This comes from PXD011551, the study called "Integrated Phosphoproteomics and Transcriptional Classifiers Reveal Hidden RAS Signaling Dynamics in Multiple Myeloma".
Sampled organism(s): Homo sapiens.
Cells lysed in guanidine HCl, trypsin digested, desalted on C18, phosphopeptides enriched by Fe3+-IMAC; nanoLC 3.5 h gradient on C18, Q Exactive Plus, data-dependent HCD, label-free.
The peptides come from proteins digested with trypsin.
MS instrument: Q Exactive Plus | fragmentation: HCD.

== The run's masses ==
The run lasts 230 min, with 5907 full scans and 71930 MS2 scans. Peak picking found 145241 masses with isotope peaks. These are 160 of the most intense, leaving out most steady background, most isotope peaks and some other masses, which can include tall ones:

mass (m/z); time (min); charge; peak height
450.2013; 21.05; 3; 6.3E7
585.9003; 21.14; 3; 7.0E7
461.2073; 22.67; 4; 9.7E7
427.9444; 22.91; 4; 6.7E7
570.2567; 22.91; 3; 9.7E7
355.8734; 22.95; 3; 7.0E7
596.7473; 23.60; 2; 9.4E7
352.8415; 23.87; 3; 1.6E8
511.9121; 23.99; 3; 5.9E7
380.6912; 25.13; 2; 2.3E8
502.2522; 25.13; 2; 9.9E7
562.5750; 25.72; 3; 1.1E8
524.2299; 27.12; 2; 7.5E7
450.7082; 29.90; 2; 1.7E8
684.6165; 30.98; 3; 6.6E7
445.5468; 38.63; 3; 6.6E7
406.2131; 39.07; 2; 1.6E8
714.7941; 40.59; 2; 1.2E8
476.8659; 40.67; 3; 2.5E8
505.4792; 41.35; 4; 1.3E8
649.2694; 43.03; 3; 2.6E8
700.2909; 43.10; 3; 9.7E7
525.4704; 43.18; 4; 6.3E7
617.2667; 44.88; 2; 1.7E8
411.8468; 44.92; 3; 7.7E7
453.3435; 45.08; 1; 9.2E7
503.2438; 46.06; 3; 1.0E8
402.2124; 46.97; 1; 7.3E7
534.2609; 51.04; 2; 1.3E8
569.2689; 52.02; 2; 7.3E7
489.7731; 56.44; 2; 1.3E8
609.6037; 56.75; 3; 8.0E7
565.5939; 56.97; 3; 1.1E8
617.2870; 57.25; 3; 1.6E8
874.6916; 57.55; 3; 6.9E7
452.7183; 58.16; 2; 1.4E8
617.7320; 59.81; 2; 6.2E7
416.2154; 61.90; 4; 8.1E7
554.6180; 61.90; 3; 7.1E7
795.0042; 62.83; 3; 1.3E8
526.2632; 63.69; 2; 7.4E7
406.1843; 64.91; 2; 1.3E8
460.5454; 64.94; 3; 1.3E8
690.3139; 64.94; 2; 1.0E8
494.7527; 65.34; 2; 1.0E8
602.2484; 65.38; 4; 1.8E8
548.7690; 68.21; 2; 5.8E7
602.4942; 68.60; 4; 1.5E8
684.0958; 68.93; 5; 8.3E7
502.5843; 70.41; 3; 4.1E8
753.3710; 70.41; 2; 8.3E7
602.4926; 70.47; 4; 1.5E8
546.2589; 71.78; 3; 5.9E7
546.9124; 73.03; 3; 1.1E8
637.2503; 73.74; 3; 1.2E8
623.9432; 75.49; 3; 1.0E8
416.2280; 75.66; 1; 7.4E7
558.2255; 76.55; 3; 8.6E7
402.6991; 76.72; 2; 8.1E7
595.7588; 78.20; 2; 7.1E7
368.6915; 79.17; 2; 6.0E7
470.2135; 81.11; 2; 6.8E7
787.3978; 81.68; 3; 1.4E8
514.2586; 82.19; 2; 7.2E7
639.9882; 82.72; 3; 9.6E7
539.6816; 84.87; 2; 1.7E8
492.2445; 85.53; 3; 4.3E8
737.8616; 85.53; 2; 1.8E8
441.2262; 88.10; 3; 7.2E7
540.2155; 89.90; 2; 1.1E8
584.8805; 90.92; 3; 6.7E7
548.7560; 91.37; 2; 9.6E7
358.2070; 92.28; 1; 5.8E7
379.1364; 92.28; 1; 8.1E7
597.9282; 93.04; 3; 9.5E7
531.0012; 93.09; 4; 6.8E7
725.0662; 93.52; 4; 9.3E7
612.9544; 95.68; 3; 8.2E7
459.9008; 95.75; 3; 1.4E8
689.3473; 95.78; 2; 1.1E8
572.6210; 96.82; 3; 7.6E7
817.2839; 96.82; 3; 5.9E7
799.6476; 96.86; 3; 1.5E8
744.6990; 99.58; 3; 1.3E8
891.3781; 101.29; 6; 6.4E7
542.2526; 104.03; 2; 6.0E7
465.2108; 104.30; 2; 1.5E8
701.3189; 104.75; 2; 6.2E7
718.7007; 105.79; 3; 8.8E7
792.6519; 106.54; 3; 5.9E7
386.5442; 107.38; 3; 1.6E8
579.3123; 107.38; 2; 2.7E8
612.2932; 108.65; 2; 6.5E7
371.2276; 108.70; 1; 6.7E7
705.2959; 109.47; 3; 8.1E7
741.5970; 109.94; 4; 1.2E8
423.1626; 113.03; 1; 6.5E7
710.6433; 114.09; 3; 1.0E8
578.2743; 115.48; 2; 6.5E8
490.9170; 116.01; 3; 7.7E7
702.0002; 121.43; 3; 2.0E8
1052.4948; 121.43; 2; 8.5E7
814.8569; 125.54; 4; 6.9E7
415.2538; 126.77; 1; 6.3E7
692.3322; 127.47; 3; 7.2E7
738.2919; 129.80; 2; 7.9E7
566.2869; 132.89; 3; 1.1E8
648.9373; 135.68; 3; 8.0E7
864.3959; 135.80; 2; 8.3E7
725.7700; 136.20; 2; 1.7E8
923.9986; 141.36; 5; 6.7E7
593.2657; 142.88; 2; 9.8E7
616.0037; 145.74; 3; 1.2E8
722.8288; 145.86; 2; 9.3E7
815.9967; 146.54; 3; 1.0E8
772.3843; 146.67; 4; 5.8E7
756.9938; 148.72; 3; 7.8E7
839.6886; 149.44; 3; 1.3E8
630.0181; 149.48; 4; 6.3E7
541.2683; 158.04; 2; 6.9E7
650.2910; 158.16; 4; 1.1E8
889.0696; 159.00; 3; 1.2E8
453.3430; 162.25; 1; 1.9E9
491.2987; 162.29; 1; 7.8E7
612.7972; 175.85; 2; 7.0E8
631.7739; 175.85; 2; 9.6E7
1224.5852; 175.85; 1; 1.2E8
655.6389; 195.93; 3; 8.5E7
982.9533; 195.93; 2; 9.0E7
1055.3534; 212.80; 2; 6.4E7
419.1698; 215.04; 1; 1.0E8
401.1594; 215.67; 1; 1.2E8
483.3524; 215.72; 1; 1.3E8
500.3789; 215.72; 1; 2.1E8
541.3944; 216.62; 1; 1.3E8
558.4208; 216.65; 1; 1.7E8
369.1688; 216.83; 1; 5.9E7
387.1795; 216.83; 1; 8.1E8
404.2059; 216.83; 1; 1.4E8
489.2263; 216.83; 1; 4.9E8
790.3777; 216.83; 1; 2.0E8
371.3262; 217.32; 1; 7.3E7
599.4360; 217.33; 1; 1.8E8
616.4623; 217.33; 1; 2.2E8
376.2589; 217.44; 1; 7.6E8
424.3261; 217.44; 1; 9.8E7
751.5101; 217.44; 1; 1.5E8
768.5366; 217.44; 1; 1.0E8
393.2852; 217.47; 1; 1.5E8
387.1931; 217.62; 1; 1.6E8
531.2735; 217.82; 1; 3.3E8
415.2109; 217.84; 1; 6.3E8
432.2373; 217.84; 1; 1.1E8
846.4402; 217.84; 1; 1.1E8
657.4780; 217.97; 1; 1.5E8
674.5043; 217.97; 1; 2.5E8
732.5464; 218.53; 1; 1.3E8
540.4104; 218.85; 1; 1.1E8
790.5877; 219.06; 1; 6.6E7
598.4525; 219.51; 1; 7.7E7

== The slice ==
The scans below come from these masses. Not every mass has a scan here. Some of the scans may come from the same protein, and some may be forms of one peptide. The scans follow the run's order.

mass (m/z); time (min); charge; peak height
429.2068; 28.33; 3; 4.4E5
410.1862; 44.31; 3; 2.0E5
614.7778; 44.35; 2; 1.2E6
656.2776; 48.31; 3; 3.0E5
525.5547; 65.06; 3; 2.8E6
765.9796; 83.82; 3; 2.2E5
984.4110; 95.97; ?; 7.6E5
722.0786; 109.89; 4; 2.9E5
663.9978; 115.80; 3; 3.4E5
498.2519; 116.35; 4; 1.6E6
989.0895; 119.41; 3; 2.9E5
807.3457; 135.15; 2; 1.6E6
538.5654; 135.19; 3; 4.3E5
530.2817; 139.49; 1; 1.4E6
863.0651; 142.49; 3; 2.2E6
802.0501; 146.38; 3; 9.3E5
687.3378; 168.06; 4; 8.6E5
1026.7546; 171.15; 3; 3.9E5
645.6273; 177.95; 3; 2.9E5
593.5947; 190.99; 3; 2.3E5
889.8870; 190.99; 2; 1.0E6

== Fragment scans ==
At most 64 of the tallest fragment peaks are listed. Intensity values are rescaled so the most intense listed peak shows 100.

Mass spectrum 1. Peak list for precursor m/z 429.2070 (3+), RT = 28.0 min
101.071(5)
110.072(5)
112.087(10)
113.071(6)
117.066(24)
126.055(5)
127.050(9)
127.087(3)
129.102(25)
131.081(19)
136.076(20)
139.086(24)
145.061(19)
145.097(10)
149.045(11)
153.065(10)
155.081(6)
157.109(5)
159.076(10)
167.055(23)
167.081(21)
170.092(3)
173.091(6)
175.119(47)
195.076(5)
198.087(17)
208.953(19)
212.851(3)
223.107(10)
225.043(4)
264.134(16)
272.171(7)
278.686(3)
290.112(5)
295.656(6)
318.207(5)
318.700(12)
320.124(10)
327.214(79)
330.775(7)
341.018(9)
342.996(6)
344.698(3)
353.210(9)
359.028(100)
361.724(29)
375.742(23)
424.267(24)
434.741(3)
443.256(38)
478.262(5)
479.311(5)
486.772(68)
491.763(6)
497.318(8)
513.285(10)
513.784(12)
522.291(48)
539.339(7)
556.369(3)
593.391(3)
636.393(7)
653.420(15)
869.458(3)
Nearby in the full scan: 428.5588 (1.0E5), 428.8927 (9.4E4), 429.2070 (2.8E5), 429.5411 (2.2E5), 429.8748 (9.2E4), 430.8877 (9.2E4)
Proposed peptides: {"GSASYS(ph)PPRKR": "firm"}
Fragment annotation:
112.087: R-NH3 immonium
117.066: a2
127.050: b2-H2O
131.081: int. SA-CO
136.076: Y immonium
145.061: b2
157.109: y1-H2O
159.076: int. SA
175.119: y1
198.087: b3-H2O
278.686: y4++
318.700: y5-NH3++
327.214: y5++
361.724: y6-H3PO4++
443.256: y7-H3PO4++
479.311: int. PPRK
486.772: y8-H3PO4++
522.291: y9-H3PO4++
539.339: y4-NH3
556.369: y4
636.393: y5-NH3
653.420: y5

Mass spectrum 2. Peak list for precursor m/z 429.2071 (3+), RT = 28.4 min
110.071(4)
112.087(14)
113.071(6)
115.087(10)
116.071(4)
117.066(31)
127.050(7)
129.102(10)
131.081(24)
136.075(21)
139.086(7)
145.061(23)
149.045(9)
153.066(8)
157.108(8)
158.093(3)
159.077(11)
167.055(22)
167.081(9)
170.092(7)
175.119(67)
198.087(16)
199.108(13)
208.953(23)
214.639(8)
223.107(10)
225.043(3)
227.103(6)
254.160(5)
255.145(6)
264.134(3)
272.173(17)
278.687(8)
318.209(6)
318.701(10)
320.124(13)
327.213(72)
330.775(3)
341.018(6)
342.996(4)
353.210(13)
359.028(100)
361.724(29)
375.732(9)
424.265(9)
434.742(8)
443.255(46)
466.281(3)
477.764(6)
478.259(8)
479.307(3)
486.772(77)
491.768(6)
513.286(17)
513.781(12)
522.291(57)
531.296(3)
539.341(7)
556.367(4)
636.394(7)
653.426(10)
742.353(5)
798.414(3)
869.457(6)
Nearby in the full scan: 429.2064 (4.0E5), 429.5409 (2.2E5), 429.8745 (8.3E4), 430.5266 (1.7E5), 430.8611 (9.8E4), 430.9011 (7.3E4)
The same precursor as scan 1 and at about the same time. Shared peaks include that scan's b2, y1, y4, y4++, y5 and y5++.
Proposed peptides: {"GSASYS(ph)PPRKR": "firm"}
Fragment annotation:
112.087: R-NH3 immonium
117.066: a2
127.050: b2-H2O
131.081: int. SA-CO
136.075: Y immonium
145.061: b2
157.108: y1-H2O
158.093: y1-NH3
159.077: int. SA
175.119: y1
198.087: b3-H2O
254.160: int. PR
278.687: y4++
318.701: y5-NH3++
327.213: y5++
361.724: y6-H3PO4++
443.255: y7-H3PO4++
479.307: int. PPRK
486.772: y8-H3PO4++
522.291: y9-H3PO4++
539.341: y4-NH3
556.367: y4
636.394: y5-NH3
653.426: y5

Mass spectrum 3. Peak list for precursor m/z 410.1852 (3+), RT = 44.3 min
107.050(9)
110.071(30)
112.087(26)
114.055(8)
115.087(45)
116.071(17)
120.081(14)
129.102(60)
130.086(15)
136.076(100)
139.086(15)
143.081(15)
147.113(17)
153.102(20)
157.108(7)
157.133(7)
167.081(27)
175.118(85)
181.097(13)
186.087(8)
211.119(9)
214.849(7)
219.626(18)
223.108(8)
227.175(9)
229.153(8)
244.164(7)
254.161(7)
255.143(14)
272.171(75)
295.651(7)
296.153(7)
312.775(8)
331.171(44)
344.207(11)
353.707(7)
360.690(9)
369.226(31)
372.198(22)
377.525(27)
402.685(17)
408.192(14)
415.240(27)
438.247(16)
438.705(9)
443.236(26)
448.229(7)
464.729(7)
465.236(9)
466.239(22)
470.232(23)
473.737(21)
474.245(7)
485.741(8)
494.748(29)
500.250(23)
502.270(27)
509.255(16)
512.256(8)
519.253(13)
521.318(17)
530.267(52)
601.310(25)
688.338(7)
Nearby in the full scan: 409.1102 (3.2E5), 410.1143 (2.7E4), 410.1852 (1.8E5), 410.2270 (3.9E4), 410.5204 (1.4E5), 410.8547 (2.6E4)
Proposed peptides: {"ARGSASYS(ph)PPR": "good"}
Fragment annotation:
112.087: R-NH3 immonium
136.076: Y immonium
157.108: y1-H2O
175.118: y1
211.119: b2-NH3
219.626: y4-H3PO4++
254.161: y2-H2O
255.143: y2-NH3
272.171: y2
369.226: y3
372.198: b4
377.525: p-H3PO4+++
415.240: a5
438.247: y4-H3PO4
443.236: b5
502.270: a6
512.256: b6-H2O
530.267: b6
601.310: y5-H3PO4
688.338: y6-H3PO4

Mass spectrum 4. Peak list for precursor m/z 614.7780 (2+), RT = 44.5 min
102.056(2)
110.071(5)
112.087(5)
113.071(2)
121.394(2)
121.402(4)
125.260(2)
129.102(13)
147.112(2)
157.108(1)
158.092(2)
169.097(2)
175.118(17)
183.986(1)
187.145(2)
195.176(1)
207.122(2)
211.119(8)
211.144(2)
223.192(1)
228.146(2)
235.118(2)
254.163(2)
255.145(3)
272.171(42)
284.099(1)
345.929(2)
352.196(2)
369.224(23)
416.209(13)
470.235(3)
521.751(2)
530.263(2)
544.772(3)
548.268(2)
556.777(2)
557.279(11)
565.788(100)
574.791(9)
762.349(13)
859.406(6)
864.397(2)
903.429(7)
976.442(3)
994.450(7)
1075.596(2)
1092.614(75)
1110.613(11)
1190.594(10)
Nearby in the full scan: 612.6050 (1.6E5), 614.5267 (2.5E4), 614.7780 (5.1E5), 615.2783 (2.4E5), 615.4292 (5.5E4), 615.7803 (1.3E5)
The same neutral mass as scan 3, at another charge and at about the same time. Recurring here: scan 3's b6, y1, y2 and y3.
Proposed peptides: {"ARGSASYS(ph)PPR": "good", "ARGSAS(ph)YSPPR": "speculative"}
Same sequence; the site is what is uncertain.
Fragment annotation for the leading candidate:
112.087: R-NH3 immonium
157.108: y1-H2O
158.092: y1-NH3
175.118: y1
211.119: b2-NH3
228.146: b2
254.163: y2-H2O
255.145: y2-NH3
272.171: y2
352.196: y3-NH3
369.224: y3
530.263: b6
565.788: p-H3PO4++
762.349: b8-H3PO4
859.406: b9-H3PO4
903.429: y9-H3PO4

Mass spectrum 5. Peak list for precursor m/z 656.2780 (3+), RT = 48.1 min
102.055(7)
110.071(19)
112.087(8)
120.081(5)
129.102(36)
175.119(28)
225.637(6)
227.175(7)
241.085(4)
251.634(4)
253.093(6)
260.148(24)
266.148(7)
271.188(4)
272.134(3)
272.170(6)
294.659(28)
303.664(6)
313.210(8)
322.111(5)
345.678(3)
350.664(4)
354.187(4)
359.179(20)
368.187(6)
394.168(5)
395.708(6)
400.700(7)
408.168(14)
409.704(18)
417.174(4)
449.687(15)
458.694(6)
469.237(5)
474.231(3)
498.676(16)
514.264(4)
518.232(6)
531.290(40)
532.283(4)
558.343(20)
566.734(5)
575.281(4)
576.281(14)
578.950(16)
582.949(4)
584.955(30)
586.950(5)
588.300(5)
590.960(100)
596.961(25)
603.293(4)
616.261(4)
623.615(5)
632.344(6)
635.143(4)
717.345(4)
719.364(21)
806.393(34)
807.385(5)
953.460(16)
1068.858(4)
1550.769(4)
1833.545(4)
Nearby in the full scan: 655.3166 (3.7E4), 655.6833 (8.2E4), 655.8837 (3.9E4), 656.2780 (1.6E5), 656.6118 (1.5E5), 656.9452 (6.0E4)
Proposed peptides: {"RRHS(ph)SET(ph)FSSTPSATR": "good", "RRHSS(ph)ET(ph)FSSTPSATR": "speculative"}
Same sequence; the site is what is uncertain.
Fragment annotation for the leading candidate:
102.055: E immonium
110.071: H immonium
112.087: R-NH3 immonium
120.081: F immonium
175.119: y1
225.637: b3++
260.148: b4-H3PO4++
266.148: y5++
303.664: b5-H3PO4++
313.210: b2
368.187: b6-H3PO4++
408.168: b6-H2O++
417.174: b6++
458.694: b7-H3PO4++
498.676: b7-H2O++
514.264: y5-NH3
531.290: y5
623.615: p-H3PO4+++
632.344: y6
719.364: y7
806.393: y8
953.460: y9

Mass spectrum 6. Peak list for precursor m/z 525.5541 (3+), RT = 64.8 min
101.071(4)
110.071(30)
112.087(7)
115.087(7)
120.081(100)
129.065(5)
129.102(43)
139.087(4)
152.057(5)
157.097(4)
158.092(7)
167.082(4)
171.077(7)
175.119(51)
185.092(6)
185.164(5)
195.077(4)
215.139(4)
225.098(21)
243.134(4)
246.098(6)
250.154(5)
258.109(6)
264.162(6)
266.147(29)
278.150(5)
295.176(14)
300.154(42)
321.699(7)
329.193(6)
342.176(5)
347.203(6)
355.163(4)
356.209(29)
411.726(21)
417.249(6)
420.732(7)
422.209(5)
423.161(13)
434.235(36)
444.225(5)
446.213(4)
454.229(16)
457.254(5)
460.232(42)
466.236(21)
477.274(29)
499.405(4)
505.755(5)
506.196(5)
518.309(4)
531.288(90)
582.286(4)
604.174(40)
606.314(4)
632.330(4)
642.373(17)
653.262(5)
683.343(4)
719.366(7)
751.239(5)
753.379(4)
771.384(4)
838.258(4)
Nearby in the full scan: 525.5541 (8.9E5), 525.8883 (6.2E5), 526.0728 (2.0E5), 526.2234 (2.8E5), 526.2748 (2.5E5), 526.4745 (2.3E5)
Compared with scan 5, this peptide measures about 392.17 Da lighter. Recurring here: scan 5's y1, y5, y5++, y6 and y7.
Proposed peptides: {"HSS(ph)ETFSSTPSATR": "fair", "HSSET(ph)FSSTPSATR": "speculative"}
Same sequence; the site is what is uncertain.
Fragment annotation for the leading candidate:
110.071: H immonium
112.087: R-NH3 immonium
120.081: F immonium
157.097: int. PS-CO
158.092: y1-NH3
167.082: int. PS-H2O
175.119: y1
185.092: int. PS
225.098: b2
266.147: y5++
329.193: y3-H2O
347.203: y3
423.161: b4-H3PO4
434.235: y4
531.288: y5
604.174: b5-H2O
632.330: y6
719.366: y7
751.239: b6-H2O

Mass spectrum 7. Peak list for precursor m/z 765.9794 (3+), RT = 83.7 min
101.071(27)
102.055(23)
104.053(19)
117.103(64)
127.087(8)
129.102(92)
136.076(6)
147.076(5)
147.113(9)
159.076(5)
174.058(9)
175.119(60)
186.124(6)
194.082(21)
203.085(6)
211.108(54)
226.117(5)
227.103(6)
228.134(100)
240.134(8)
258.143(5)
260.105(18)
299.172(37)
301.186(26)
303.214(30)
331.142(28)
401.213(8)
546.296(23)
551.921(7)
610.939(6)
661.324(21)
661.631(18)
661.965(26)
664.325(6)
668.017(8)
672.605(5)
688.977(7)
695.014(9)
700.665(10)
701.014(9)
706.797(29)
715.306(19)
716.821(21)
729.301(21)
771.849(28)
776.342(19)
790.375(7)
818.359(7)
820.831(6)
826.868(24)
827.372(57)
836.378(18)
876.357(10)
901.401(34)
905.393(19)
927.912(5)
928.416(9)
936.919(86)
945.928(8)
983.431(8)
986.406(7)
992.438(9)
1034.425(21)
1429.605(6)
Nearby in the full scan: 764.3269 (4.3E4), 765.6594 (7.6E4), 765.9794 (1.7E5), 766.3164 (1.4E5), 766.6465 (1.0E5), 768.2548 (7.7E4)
Proposed peptides: {"VQAMQIS(ph)S(ph)EKEEDDNEKR": "firm"}
Fragment annotation:
101.071: Q immonium
102.055: E immonium
104.053: M immonium
175.119: y1
211.108: b2-NH3
228.134: b2
299.172: b3
303.214: y2
331.142: int. QAM
546.296: y4
661.324: y5
776.342: y6
820.831: y13-H3PO4++
905.393: y7
1034.425: y8

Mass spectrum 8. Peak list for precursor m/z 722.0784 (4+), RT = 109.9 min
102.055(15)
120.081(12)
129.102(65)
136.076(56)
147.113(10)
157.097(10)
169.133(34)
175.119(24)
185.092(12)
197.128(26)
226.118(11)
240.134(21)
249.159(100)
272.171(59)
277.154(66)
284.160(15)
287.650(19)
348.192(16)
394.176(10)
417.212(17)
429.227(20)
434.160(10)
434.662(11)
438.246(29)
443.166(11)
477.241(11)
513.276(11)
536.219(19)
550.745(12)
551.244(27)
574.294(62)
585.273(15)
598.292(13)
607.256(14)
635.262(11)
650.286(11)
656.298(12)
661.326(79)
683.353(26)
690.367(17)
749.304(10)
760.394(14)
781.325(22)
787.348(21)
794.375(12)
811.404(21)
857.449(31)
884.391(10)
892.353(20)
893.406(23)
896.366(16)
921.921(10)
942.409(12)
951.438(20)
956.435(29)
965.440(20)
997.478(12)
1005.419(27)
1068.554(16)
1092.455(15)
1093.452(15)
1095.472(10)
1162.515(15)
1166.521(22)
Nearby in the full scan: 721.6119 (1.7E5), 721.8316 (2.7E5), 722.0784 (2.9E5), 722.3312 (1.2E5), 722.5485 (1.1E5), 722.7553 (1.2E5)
Proposed peptides: {"VRAS(ph)SDGEGTMSRPASVDGSPVSPSTNR at M+1": "speculative", "VRASS(ph)DGEGTMSRPASVDGSPVSPSTNR at M+1": "speculative", "VRASSDGEGT(ph)MSRPASVDGSPVSPSTNR at M+1": "speculative", "VRASSDGEGTMSRPAS(ph)VDGSPVSPSTNR at M+1": "speculative"}
Same sequence; the site is what is uncertain.
Fragment annotation for the leading candidate:
102.055: E immonium
120.081: b2-NH3++
175.119: y1
284.160: int. SPV
287.650: y5++
429.227: y8++
477.241: y4
574.294: y5
598.292: b6-H3PO4
661.326: y6
760.394: y7
857.449: y8
893.406: b18-H3PO4++
921.921: b19-H3PO4++
942.409: b18++
965.440: b20-H3PO4++
1005.419: b20-H2O++

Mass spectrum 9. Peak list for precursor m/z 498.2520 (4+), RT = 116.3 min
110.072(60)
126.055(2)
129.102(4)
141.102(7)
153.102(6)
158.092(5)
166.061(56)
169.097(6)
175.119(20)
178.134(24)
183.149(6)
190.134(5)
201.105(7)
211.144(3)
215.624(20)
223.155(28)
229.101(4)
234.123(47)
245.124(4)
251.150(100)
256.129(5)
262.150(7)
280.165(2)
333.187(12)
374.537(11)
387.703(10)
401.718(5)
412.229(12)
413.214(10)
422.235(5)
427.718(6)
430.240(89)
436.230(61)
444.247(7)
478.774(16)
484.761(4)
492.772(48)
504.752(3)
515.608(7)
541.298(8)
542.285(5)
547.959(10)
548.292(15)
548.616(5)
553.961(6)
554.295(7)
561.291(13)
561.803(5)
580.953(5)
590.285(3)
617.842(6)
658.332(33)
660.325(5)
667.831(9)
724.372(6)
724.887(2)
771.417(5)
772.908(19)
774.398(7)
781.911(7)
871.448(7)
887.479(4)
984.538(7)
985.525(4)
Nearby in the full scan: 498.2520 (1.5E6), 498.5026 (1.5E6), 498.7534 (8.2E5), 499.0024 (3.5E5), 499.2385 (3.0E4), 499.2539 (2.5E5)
Proposed peptides: {"LHPPLNHS(ph)RSIPMPASR": "tentative", "LHPPLNHSRS(ph)IPMPASR": "tentative"}
Same sequence; the site is what is uncertain.
Fragment annotation for the leading candidate:
110.072: H immonium
141.102: int. PA-CO
158.092: y1-NH3
169.097: int. PA
175.119: y1
183.149: int. PL-CO
201.105: int. PM-CO
211.144: int. PL
215.624: y4++
223.155: a2
229.101: int. PM
245.124: y2-NH3
251.150: b2
256.129: int. PAS
262.150: y2
333.187: y3
412.229: y4-H2O
413.214: y4-NH3
430.240: y4
542.285: y10-H3PO4++
617.842: b11-H3PO4++
658.332: y6
771.417: y7
772.908: y14-H3PO4++

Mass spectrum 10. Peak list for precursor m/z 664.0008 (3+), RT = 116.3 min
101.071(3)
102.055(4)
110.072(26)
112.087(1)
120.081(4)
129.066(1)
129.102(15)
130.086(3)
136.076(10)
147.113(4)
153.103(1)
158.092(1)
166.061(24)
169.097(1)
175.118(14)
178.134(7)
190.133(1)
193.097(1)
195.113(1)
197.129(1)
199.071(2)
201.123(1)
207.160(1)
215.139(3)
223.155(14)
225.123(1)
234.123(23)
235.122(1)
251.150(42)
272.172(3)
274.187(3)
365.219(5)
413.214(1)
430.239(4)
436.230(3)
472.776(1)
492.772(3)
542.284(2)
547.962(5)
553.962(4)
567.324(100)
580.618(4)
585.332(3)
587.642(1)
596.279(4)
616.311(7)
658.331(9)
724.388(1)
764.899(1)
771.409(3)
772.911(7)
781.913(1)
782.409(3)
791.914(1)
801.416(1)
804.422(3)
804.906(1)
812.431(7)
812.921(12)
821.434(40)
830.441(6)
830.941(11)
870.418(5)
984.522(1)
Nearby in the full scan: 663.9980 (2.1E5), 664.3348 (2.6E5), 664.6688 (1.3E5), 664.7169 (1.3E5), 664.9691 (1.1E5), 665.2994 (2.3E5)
Proposed peptides: {"LHPPLNHSRS(ph)IPMPASR": "fair", "LHPPLNHS(ph)RSIPMPASR": "speculative"}
Same sequence; the site is what is uncertain.
Fragment annotation for the leading candidate:
110.072: H immonium
112.087: R-NH3 immonium
158.092: y1-NH3
175.118: y1
223.155: a2
251.150: b2
413.214: y4-NH3
430.239: y4
542.284: y10-H3PO4++
580.618: y15+++
658.331: y6
724.388: y13-H3PO4++
771.409: y7
772.911: y14-H3PO4++
821.434: y15-H3PO4++
870.418: y15++

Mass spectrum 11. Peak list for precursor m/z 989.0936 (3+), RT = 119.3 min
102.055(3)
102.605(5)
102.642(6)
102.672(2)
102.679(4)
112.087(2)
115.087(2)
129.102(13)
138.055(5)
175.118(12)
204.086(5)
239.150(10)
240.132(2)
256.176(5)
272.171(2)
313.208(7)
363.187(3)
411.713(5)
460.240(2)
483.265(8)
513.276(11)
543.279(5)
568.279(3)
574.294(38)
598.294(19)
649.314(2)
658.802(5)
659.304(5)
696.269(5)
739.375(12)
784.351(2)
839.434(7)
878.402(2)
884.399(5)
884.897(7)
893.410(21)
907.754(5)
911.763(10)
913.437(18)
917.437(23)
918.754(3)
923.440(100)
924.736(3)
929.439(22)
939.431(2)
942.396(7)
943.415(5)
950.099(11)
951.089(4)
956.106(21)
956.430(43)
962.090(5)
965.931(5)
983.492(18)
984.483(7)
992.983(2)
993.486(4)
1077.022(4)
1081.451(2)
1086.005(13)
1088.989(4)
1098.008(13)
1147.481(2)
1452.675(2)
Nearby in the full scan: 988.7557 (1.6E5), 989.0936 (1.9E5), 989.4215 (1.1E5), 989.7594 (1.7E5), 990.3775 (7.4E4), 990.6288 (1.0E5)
Proposed peptides: {"VRAS(ph)SDGEGTMSRPASVDGSPVS(ph)PSTNR at M+1": "tentative", "VRASS(ph)DGEGTMSRPASVDGSPVS(ph)PSTNR at M+1": "speculative"}
Same sequence; the site is what is uncertain.
Fragment annotation for the leading candidate:
102.055: E immonium
112.087: R-NH3 immonium
175.118: y1
239.150: b2-NH3
256.176: b2
483.265: b5-H3PO4
574.294: y5
598.294: b6-H3PO4
658.802: b13-H3PO4++
659.304: b13-H3PO4++ 13C
696.269: b6
784.351: b8-H3PO4
839.434: y8-H3PO4
893.410: b18-H3PO4++
942.396: b18++
956.106: p-H3PO4+++
983.492: y10-H3PO4
992.983: y20-H3PO4++
993.486: y20-H3PO4++ 13C
1081.451: y10
1086.005: y22-H3PO4++

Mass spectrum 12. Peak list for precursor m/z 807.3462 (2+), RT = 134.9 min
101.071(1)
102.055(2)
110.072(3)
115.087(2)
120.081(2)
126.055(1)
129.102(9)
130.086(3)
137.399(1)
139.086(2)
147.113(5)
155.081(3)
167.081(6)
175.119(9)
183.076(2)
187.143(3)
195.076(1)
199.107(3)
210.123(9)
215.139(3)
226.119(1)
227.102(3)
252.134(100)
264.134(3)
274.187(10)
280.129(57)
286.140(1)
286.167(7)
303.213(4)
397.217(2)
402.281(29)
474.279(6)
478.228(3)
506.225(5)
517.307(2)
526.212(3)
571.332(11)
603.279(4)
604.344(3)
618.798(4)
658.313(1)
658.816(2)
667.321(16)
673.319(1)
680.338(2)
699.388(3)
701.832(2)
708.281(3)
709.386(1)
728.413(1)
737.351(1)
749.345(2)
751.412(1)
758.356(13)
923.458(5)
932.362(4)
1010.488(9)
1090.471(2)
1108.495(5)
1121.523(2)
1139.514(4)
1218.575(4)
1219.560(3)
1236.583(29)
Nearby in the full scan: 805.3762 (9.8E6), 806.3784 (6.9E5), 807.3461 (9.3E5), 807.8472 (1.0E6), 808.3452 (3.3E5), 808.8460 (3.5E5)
Proposed peptides: {"(ac)-AS(ph)PPESDGFSDVRK": "firm"}
Fragment annotation:
102.055: E immonium
120.081: F immonium
129.102: y1-H2O
130.086: y1-NH3
147.113: y1
183.076: b2-H3PO4
199.107: int. PE-CO
227.102: int. PE
280.129: b3-H3PO4
303.213: y2
402.281: y3
506.225: b5-H3PO4
517.307: y4
526.212: int. PPESD
604.344: y5
618.798: y11++
658.313: y12-H2O++
667.321: y12++
701.832: y13-H3PO4++
708.281: b7-H3PO4
751.412: y6
758.356: p-H3PO4++
923.458: y8
1010.488: y9
1121.523: y10-H2O
1218.575: y11-H2O
1219.560: y11-NH3
1236.583: y11

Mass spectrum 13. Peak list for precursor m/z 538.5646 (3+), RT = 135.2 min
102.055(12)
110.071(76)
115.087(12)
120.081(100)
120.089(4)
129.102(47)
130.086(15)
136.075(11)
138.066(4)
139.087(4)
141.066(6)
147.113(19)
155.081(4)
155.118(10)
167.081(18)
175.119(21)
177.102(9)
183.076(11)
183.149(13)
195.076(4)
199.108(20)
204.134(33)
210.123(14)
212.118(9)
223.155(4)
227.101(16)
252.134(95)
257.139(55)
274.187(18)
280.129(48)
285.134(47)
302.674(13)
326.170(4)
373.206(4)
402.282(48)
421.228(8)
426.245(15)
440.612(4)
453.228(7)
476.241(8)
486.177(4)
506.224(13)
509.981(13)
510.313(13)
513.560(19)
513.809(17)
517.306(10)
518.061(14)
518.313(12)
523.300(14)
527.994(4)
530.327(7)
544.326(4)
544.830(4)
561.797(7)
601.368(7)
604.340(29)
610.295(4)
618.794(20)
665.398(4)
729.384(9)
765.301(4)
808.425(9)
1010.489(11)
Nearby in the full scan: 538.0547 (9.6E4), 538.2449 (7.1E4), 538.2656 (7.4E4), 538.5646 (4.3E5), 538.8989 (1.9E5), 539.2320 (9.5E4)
The same neutral mass as scan 12, in a different charge state and at about the same time. Shared peaks include scan 12's y1, y3, y4, y5, y9 and y11++.
Proposed peptides: {"(ac)-AS(ph)PPESDGFSDVRK": "firm"}
Fragment annotation:
102.055: E immonium
120.081: F immonium
129.102: y1-H2O
130.086: y1-NH3
147.113: y1
183.076: b2-H3PO4
280.129: b3-H3PO4
302.674: y5++
402.282: y3
453.228: y8-H2O++
506.224: b5-H3PO4
517.306: y4
604.340: y5
618.794: y11++
765.301: b8-H3PO4
808.425: y7
1010.489: y9

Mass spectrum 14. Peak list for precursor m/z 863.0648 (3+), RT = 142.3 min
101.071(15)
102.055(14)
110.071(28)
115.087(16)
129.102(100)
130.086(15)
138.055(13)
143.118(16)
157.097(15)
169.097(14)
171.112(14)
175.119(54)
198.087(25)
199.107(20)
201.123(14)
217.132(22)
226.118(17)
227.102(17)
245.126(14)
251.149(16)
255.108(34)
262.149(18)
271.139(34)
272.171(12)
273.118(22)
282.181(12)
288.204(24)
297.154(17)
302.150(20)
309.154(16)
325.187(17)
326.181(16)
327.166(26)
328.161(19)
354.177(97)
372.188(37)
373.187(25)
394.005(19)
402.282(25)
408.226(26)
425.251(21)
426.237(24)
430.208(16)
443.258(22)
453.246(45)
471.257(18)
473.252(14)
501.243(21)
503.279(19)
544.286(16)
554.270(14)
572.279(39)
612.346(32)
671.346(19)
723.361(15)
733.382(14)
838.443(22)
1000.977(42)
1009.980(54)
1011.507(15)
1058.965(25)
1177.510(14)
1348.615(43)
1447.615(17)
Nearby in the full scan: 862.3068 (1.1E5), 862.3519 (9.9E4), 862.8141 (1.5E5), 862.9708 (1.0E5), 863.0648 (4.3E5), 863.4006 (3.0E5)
Proposed peptides: {"VGNTVPFGAGAAVGGGGGSSSS(ph)SEDVKR": "speculative", "VGNTVPFGAGAAVGGGGGSS(ph)SSSEDVKR": "speculative", "VGNTVPFGAGAAVGGGGGSSS(ph)SSEDVKR": "speculative", "VGNTVPFGAGAAVGGGGGS(ph)SSSSEDVKR": "speculative"}
Same sequence; the site is what is uncertain.
Fragment annotation for the leading candidate:
102.055: E immonium
129.102: a2
157.097: b2
175.119: y1
255.108: int. GNT-H2O
271.139: b3
273.118: int. GNT
302.150: int. PFG
354.177: b4-H2O
372.188: b4
373.187: int. PFGA
402.282: y3
430.208: int. PFGAG
443.258: a5
453.246: b5-H2O
471.257: b5
501.243: int. PFGAGA
733.382: y6
1009.980: y23-H3PO4++
1058.965: y23++
1348.615: y15-H3PO4

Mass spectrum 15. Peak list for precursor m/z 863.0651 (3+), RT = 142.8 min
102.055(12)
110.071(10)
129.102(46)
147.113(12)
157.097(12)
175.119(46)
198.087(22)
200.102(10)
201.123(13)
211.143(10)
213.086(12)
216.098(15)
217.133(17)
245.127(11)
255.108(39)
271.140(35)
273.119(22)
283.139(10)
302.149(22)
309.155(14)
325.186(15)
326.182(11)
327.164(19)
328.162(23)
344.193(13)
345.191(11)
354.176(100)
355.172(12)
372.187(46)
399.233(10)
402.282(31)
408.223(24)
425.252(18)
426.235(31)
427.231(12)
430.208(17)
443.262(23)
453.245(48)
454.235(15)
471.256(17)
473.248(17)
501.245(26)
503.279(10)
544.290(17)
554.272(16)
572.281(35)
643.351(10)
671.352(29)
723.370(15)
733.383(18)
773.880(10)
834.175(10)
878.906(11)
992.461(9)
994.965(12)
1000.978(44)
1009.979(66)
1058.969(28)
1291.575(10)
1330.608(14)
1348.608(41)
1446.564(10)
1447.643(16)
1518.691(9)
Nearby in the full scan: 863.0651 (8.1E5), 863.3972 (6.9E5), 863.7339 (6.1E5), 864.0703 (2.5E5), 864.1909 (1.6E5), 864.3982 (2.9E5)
Proposed peptides: {"VGNTVPFGAGAAVGGGGGSSSS(ph)SEDVKR": "speculative", "VGNTVPFGAGAAVGGGGGSSS(ph)SSEDVKR": "speculative", "VGNTVPFGAGAAVGGGGGSS(ph)SSSEDVKR": "speculative", "VGNTVPFGAGAAVGGGGGS(ph)SSSSEDVKR": "speculative"}
Same sequence; the site is what is uncertain.
Fragment annotation for the leading candidate:
102.055: E immonium
129.102: a2
157.097: b2
175.119: y1
198.087: int. NT-H2O
200.102: int. AGA
201.123: int. TV
216.098: int. NT
217.133: int. PF-CO
245.127: int. PF
255.108: int. GNT-H2O
271.140: b3
273.119: int. GNT
302.149: int. PFG
344.193: a4
354.176: b4-H2O
372.187: b4
402.282: y3
430.208: int. PFGAG
443.262: a5
453.245: b5-H2O
471.256: b5
501.245: int. PFGAGA
733.383: y6
1009.979: y23-H3PO4++
1058.969: y23++
1291.575: y14-H3PO4
1348.608: y15-H3PO4

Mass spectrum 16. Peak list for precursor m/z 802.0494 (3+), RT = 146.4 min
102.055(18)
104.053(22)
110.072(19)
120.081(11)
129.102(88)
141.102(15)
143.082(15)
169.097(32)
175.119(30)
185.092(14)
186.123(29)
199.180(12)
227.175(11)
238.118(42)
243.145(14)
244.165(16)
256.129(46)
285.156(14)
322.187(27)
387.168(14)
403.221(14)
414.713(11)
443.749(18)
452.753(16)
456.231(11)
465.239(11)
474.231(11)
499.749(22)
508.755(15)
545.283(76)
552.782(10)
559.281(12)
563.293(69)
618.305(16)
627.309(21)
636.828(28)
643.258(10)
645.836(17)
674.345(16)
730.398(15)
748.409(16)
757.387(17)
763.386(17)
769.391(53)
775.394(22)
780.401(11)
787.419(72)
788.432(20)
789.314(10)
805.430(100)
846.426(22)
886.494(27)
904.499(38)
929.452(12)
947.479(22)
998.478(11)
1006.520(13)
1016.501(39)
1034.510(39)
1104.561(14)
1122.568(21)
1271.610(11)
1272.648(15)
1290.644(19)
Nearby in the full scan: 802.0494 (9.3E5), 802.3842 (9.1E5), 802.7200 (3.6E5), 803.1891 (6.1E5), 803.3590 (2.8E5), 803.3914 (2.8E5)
Proposed peptides: {"SRTESITATSPAS(ph)MVGGKPGSFR": "fair", "SRTESITATS(ph)PASMVGGKPGSFR": "speculative"}
Same sequence; the site is what is uncertain.
Fragment annotation for the leading candidate:
102.055: E immonium
104.053: M immonium
120.081: F immonium
141.102: int. PA-CO
169.097: int. PA
175.119: y1
185.092: int. SP
186.123: int. GK
238.118: int. SPA-H2O
243.145: int. GGK
256.129: int. SPA
322.187: y2
403.221: y8++
414.713: b8-H2O++
443.749: y9-H2O++
452.753: y9++
465.239: b9-H2O++
474.231: b4
508.755: b10-H2O++
545.283: y5-H2O
552.782: y11-H3PO4++
563.293: y5
636.828: y13-H3PO4++
674.345: b6
730.398: y7-H2O
748.409: y7
757.387: b7-H2O
769.391: p-H3PO4+++
775.394: b7
787.419: y8-H2O
805.430: y8
846.426: b8
886.494: y9-H2O
904.499: y9
947.479: b9
1006.520: a10
1016.501: b10-H2O
1034.510: b10
1104.561: y11-H3PO4
1271.610: b13-H3PO4
1272.648: y13-H3PO4

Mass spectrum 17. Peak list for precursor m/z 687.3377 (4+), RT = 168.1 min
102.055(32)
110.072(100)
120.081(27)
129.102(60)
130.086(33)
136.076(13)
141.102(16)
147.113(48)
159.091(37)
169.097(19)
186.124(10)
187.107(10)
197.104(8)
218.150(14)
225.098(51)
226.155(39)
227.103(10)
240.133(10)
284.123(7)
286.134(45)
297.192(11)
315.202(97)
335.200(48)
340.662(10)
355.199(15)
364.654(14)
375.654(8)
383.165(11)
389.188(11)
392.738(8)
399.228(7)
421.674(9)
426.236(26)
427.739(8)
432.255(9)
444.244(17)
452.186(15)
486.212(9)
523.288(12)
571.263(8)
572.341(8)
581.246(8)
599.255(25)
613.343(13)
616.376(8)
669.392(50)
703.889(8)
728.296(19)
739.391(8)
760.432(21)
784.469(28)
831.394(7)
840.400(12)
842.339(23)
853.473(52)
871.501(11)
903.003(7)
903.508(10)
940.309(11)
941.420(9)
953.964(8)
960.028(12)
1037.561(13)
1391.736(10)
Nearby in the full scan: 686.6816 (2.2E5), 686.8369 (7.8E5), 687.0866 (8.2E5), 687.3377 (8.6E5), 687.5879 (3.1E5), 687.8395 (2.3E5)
Proposed peptides: {"HSSAS(ph)FENVWLRPGELGGAPKEPAK at M+2": "good", "HSS(ph)ASFENVWLRPGELGGAPKEPAK at M+2": "speculative"}
Same sequence; the site is what is uncertain.
Fragment annotation for the leading candidate:
102.055: E immonium
110.072: H immonium
120.081: F immonium
129.102: y1-H2O
130.086: y1-NH3
141.102: int. AP-CO
147.113: y1
159.091: W immonium
169.097: int. AP
197.104: a2
218.150: y2
225.098: b2
226.155: int. PK
227.103: int. EP
284.123: int. PGE
297.192: y3-H2O
315.202: y3
335.200: y6++
355.199: int. PKE
364.654: b7-H3PO4++
383.165: b4
399.228: y8++
421.674: b8-H3PO4++
426.236: y4-H2O
427.739: y9++
444.244: y4
452.186: b5-H3PO4
523.288: int. PKEPA
572.341: y5
599.255: b6-H3PO4
669.392: y6
703.889: y14++
728.296: b7-H3PO4
760.432: y15++
840.400: b15-H3PO4++
842.339: b8-H3PO4
853.473: y16++
903.003: y17++
903.508: y17++ 13C
940.309: b8
953.964: b18-H3PO4++
960.028: y18++

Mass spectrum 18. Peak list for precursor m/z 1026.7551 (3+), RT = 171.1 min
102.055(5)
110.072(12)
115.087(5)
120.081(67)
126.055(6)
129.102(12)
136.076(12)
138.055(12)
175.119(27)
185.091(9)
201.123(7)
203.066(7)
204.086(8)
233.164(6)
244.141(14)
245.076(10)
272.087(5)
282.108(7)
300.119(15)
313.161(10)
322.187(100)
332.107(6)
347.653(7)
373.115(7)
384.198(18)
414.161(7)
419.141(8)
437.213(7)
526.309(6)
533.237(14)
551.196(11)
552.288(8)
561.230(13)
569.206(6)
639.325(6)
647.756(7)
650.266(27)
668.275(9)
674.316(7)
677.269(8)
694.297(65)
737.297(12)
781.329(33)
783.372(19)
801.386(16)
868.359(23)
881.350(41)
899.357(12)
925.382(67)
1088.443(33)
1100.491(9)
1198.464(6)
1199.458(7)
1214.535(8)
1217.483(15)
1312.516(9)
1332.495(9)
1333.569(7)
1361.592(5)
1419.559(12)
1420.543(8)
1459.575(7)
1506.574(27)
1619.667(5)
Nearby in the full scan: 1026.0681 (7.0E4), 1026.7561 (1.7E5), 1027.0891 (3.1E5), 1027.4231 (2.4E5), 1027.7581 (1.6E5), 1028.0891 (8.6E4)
Proposed peptides: {"RSS(ph)ASVSGSPSDGGFISSDEYGSSPC(cam)DFR": "fair", "RS(ph)SASVSGSPSDGGFISSDEYGSSPC(cam)DFR": "speculative"}
Same sequence; the site is what is uncertain.
Fragment annotation for the leading candidate:
102.055: E immonium
120.081: F immonium
136.076: Y immonium
175.119: y1
185.091: int. SP
201.123: int. IS
203.066: int. SD
244.141: b2
245.076: int. DE
282.108: int. PSD-H2O
300.119: int. PSD
313.161: b3-H3PO4
322.187: y2
332.107: int. SDE
347.653: y5++
373.115: int. PC(cam)D
384.198: b4-H3PO4
414.161: int. PSDGG
419.141: int. SSDE
437.213: y3
551.196: b5-H2O
561.230: int. PSDGGF
569.206: b5
647.756: b14-H2O++
650.266: b6-H2O
668.275: b6
677.269: y5-NH3
694.297: y5
737.297: b7-H2O
781.329: y6
801.386: b9-H3PO4
868.359: y7
881.350: b9-H2O
899.357: b9
925.382: y8
1088.443: y9
1100.491: b12-H3PO4
1198.464: b12
1199.458: b12 13C
1214.535: b14-H3PO4
1217.483: y10
1312.516: b14
1361.592: b15-H3PO4
1419.559: y12
1459.575: b15
1506.574: y13
1619.667: y14

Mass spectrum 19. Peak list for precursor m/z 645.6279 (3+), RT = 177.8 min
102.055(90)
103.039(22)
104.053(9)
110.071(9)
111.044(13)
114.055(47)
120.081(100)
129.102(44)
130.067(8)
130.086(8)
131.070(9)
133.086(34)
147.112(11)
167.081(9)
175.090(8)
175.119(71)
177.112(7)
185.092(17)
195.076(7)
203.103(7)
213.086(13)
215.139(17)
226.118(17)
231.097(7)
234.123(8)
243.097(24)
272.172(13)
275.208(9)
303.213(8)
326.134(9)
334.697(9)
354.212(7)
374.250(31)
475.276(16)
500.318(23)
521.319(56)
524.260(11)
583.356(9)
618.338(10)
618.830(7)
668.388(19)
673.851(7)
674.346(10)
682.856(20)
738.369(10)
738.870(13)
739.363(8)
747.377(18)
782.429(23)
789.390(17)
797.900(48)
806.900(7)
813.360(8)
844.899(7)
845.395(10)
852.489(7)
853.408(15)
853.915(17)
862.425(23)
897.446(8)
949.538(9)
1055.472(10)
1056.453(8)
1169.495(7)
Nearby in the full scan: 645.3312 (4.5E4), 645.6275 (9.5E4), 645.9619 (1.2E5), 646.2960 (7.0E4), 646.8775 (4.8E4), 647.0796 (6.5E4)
Proposed peptides: {"(ac)-AETEERS(ph)LDNFFAKR": "firm"}
Fragment annotation:
102.055: E immonium
114.055: b1
120.081: F immonium
175.119: y1
203.103: int. ET-CO
213.086: int. ET-H2O
231.097: int. ET
243.097: b2
303.213: y2
326.134: b3-H2O
334.697: y5++
374.250: y3
521.319: y4
618.338: y10-H3PO4++
668.388: y5
682.856: y11-H3PO4++
747.377: y12-H3PO4++
782.429: y6
797.900: y13-H3PO4++
862.425: y14-H3PO4++
1055.472: b9-H3PO4
1169.495: b10-H3PO4

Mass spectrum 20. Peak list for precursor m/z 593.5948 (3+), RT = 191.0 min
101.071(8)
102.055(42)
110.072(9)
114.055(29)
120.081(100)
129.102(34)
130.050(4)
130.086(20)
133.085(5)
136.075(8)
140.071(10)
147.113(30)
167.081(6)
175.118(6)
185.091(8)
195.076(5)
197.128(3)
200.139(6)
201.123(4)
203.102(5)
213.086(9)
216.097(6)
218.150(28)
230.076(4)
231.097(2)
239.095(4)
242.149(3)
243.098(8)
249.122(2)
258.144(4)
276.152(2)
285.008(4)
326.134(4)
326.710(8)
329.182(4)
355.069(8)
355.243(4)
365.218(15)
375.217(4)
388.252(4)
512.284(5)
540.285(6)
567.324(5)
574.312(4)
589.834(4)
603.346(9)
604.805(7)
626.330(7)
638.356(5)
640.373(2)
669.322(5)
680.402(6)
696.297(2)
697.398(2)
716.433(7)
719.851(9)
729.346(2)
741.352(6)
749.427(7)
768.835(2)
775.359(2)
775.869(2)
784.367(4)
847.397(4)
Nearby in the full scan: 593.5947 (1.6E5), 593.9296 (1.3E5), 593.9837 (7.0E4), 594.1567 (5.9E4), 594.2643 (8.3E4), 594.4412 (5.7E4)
Relative to scan 19, the neutral mass is about 156.10 Da lighter. The peaks in common include that scan's b1 and b2. Moved by the same mass: that scan's y2 to 147.113 (y1 here), y3 to 218.150 (y2 here), y4 to 365.218 (y3 here), y5 to 512.284 (y4 here), y6 to 626.330 (y5 here).
Proposed peptides: {"(ac)-AETEERS(ph)LDNFFAK": "firm"}
Fragment annotation:
102.055: E immonium
114.055: b1
120.081: F immonium
129.102: y1-H2O
130.086: y1-NH3
147.113: y1
200.139: y2-H2O
201.123: y2-NH3
203.102: int. ET-CO
213.086: int. ET-H2O
218.150: y2
230.076: int. DN
231.097: int. ET
243.098: b2
326.134: b3-H2O
365.218: y3
512.284: y4
540.285: y9-H3PO4++
604.805: y10-H3PO4++
626.330: y5
669.322: y11-H3PO4++
719.851: y12-H3PO4++
741.352: y6
768.835: y12++
784.367: y13-H3PO4++

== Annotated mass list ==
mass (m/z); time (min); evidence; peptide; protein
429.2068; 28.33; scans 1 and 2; GSASYS(ph)PPRKR; POLR1D
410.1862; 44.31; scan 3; ARGSASYS(ph)PPR; POLR1D
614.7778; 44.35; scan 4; ARGSASYS(ph)PPR (site uncertain); POLR1D
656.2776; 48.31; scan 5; RRHS(ph)SET(ph)FSSTPSATR (site uncertain); IRS1
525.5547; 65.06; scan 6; HSS(ph)ETFSSTPSATR (site uncertain); IRS1
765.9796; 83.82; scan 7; VQAMQIS(ph)S(ph)EKEEDDNEKR; CDV3
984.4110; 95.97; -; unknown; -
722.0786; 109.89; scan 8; VRAS(ph)SDGEGTMSRPASVDGSPVSPSTNR at M+1 (only a guess); IRS1, if the peptide is right
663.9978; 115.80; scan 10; LHPPLNHSRS(ph)IPMPASR (site uncertain); IRS1
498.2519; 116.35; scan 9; LHPPLNHS(ph)RSIPMPASR (site uncertain); IRS1
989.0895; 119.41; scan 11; VRAS(ph)SDGEGTMSRPASVDGSPVS(ph)PSTNR at M+1 (site uncertain); IRS1
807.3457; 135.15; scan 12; (ac)-AS(ph)PPESDGFSDVRK; IRS1
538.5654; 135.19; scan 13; (ac)-AS(ph)PPESDGFSDVRK; IRS1
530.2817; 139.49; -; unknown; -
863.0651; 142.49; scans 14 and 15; VGNTVPFGAGAAVGGGGGSSSS(ph)SEDVKR (site uncertain); IRS1
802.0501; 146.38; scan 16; SRTESITATSPAS(ph)MVGGKPGSFR (site uncertain); IRS1
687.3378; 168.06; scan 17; HSSAS(ph)FENVWLRPGELGGAPKEPAK at M+2 (site uncertain); IRS1
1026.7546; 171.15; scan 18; RSS(ph)ASVSGSPSDGGFISSDEYGSSPC(cam)DFR (site uncertain); IRS1
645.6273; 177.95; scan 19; (ac)-AETEERS(ph)LDNFFAKR; CDV3
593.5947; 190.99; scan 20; (ac)-AETEERS(ph)LDNFFAK; CDV3
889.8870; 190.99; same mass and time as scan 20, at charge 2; (ac)-AETEERS(ph)LDNFFAK; CDV3

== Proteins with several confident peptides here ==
- Scans 1, 2, 3 and 4: 2 peptides of Protein POLR1D, isoform 2 (POLR1D, P0DPB5). These scans cover residues 97-109 of its 122 residues.
- Scans 5, 6, 9, 10, 11, 12, 13, 14, 15, 16, 17 and 18: 9 peptides of Insulin receptor substrate 1 (IRS1, P35568). These scans cover residues 2-15, 303-353, 365-381, 411-439 and 1097-1165 of its 1242 residues. Scan 8 may belong here too.
- Scans 7, 19 and 20: 3 peptides of Protein CDV3 homolog (CDV3, Q9UKY7). These scans cover residues 2-16 and 100-117 of its 258 residues.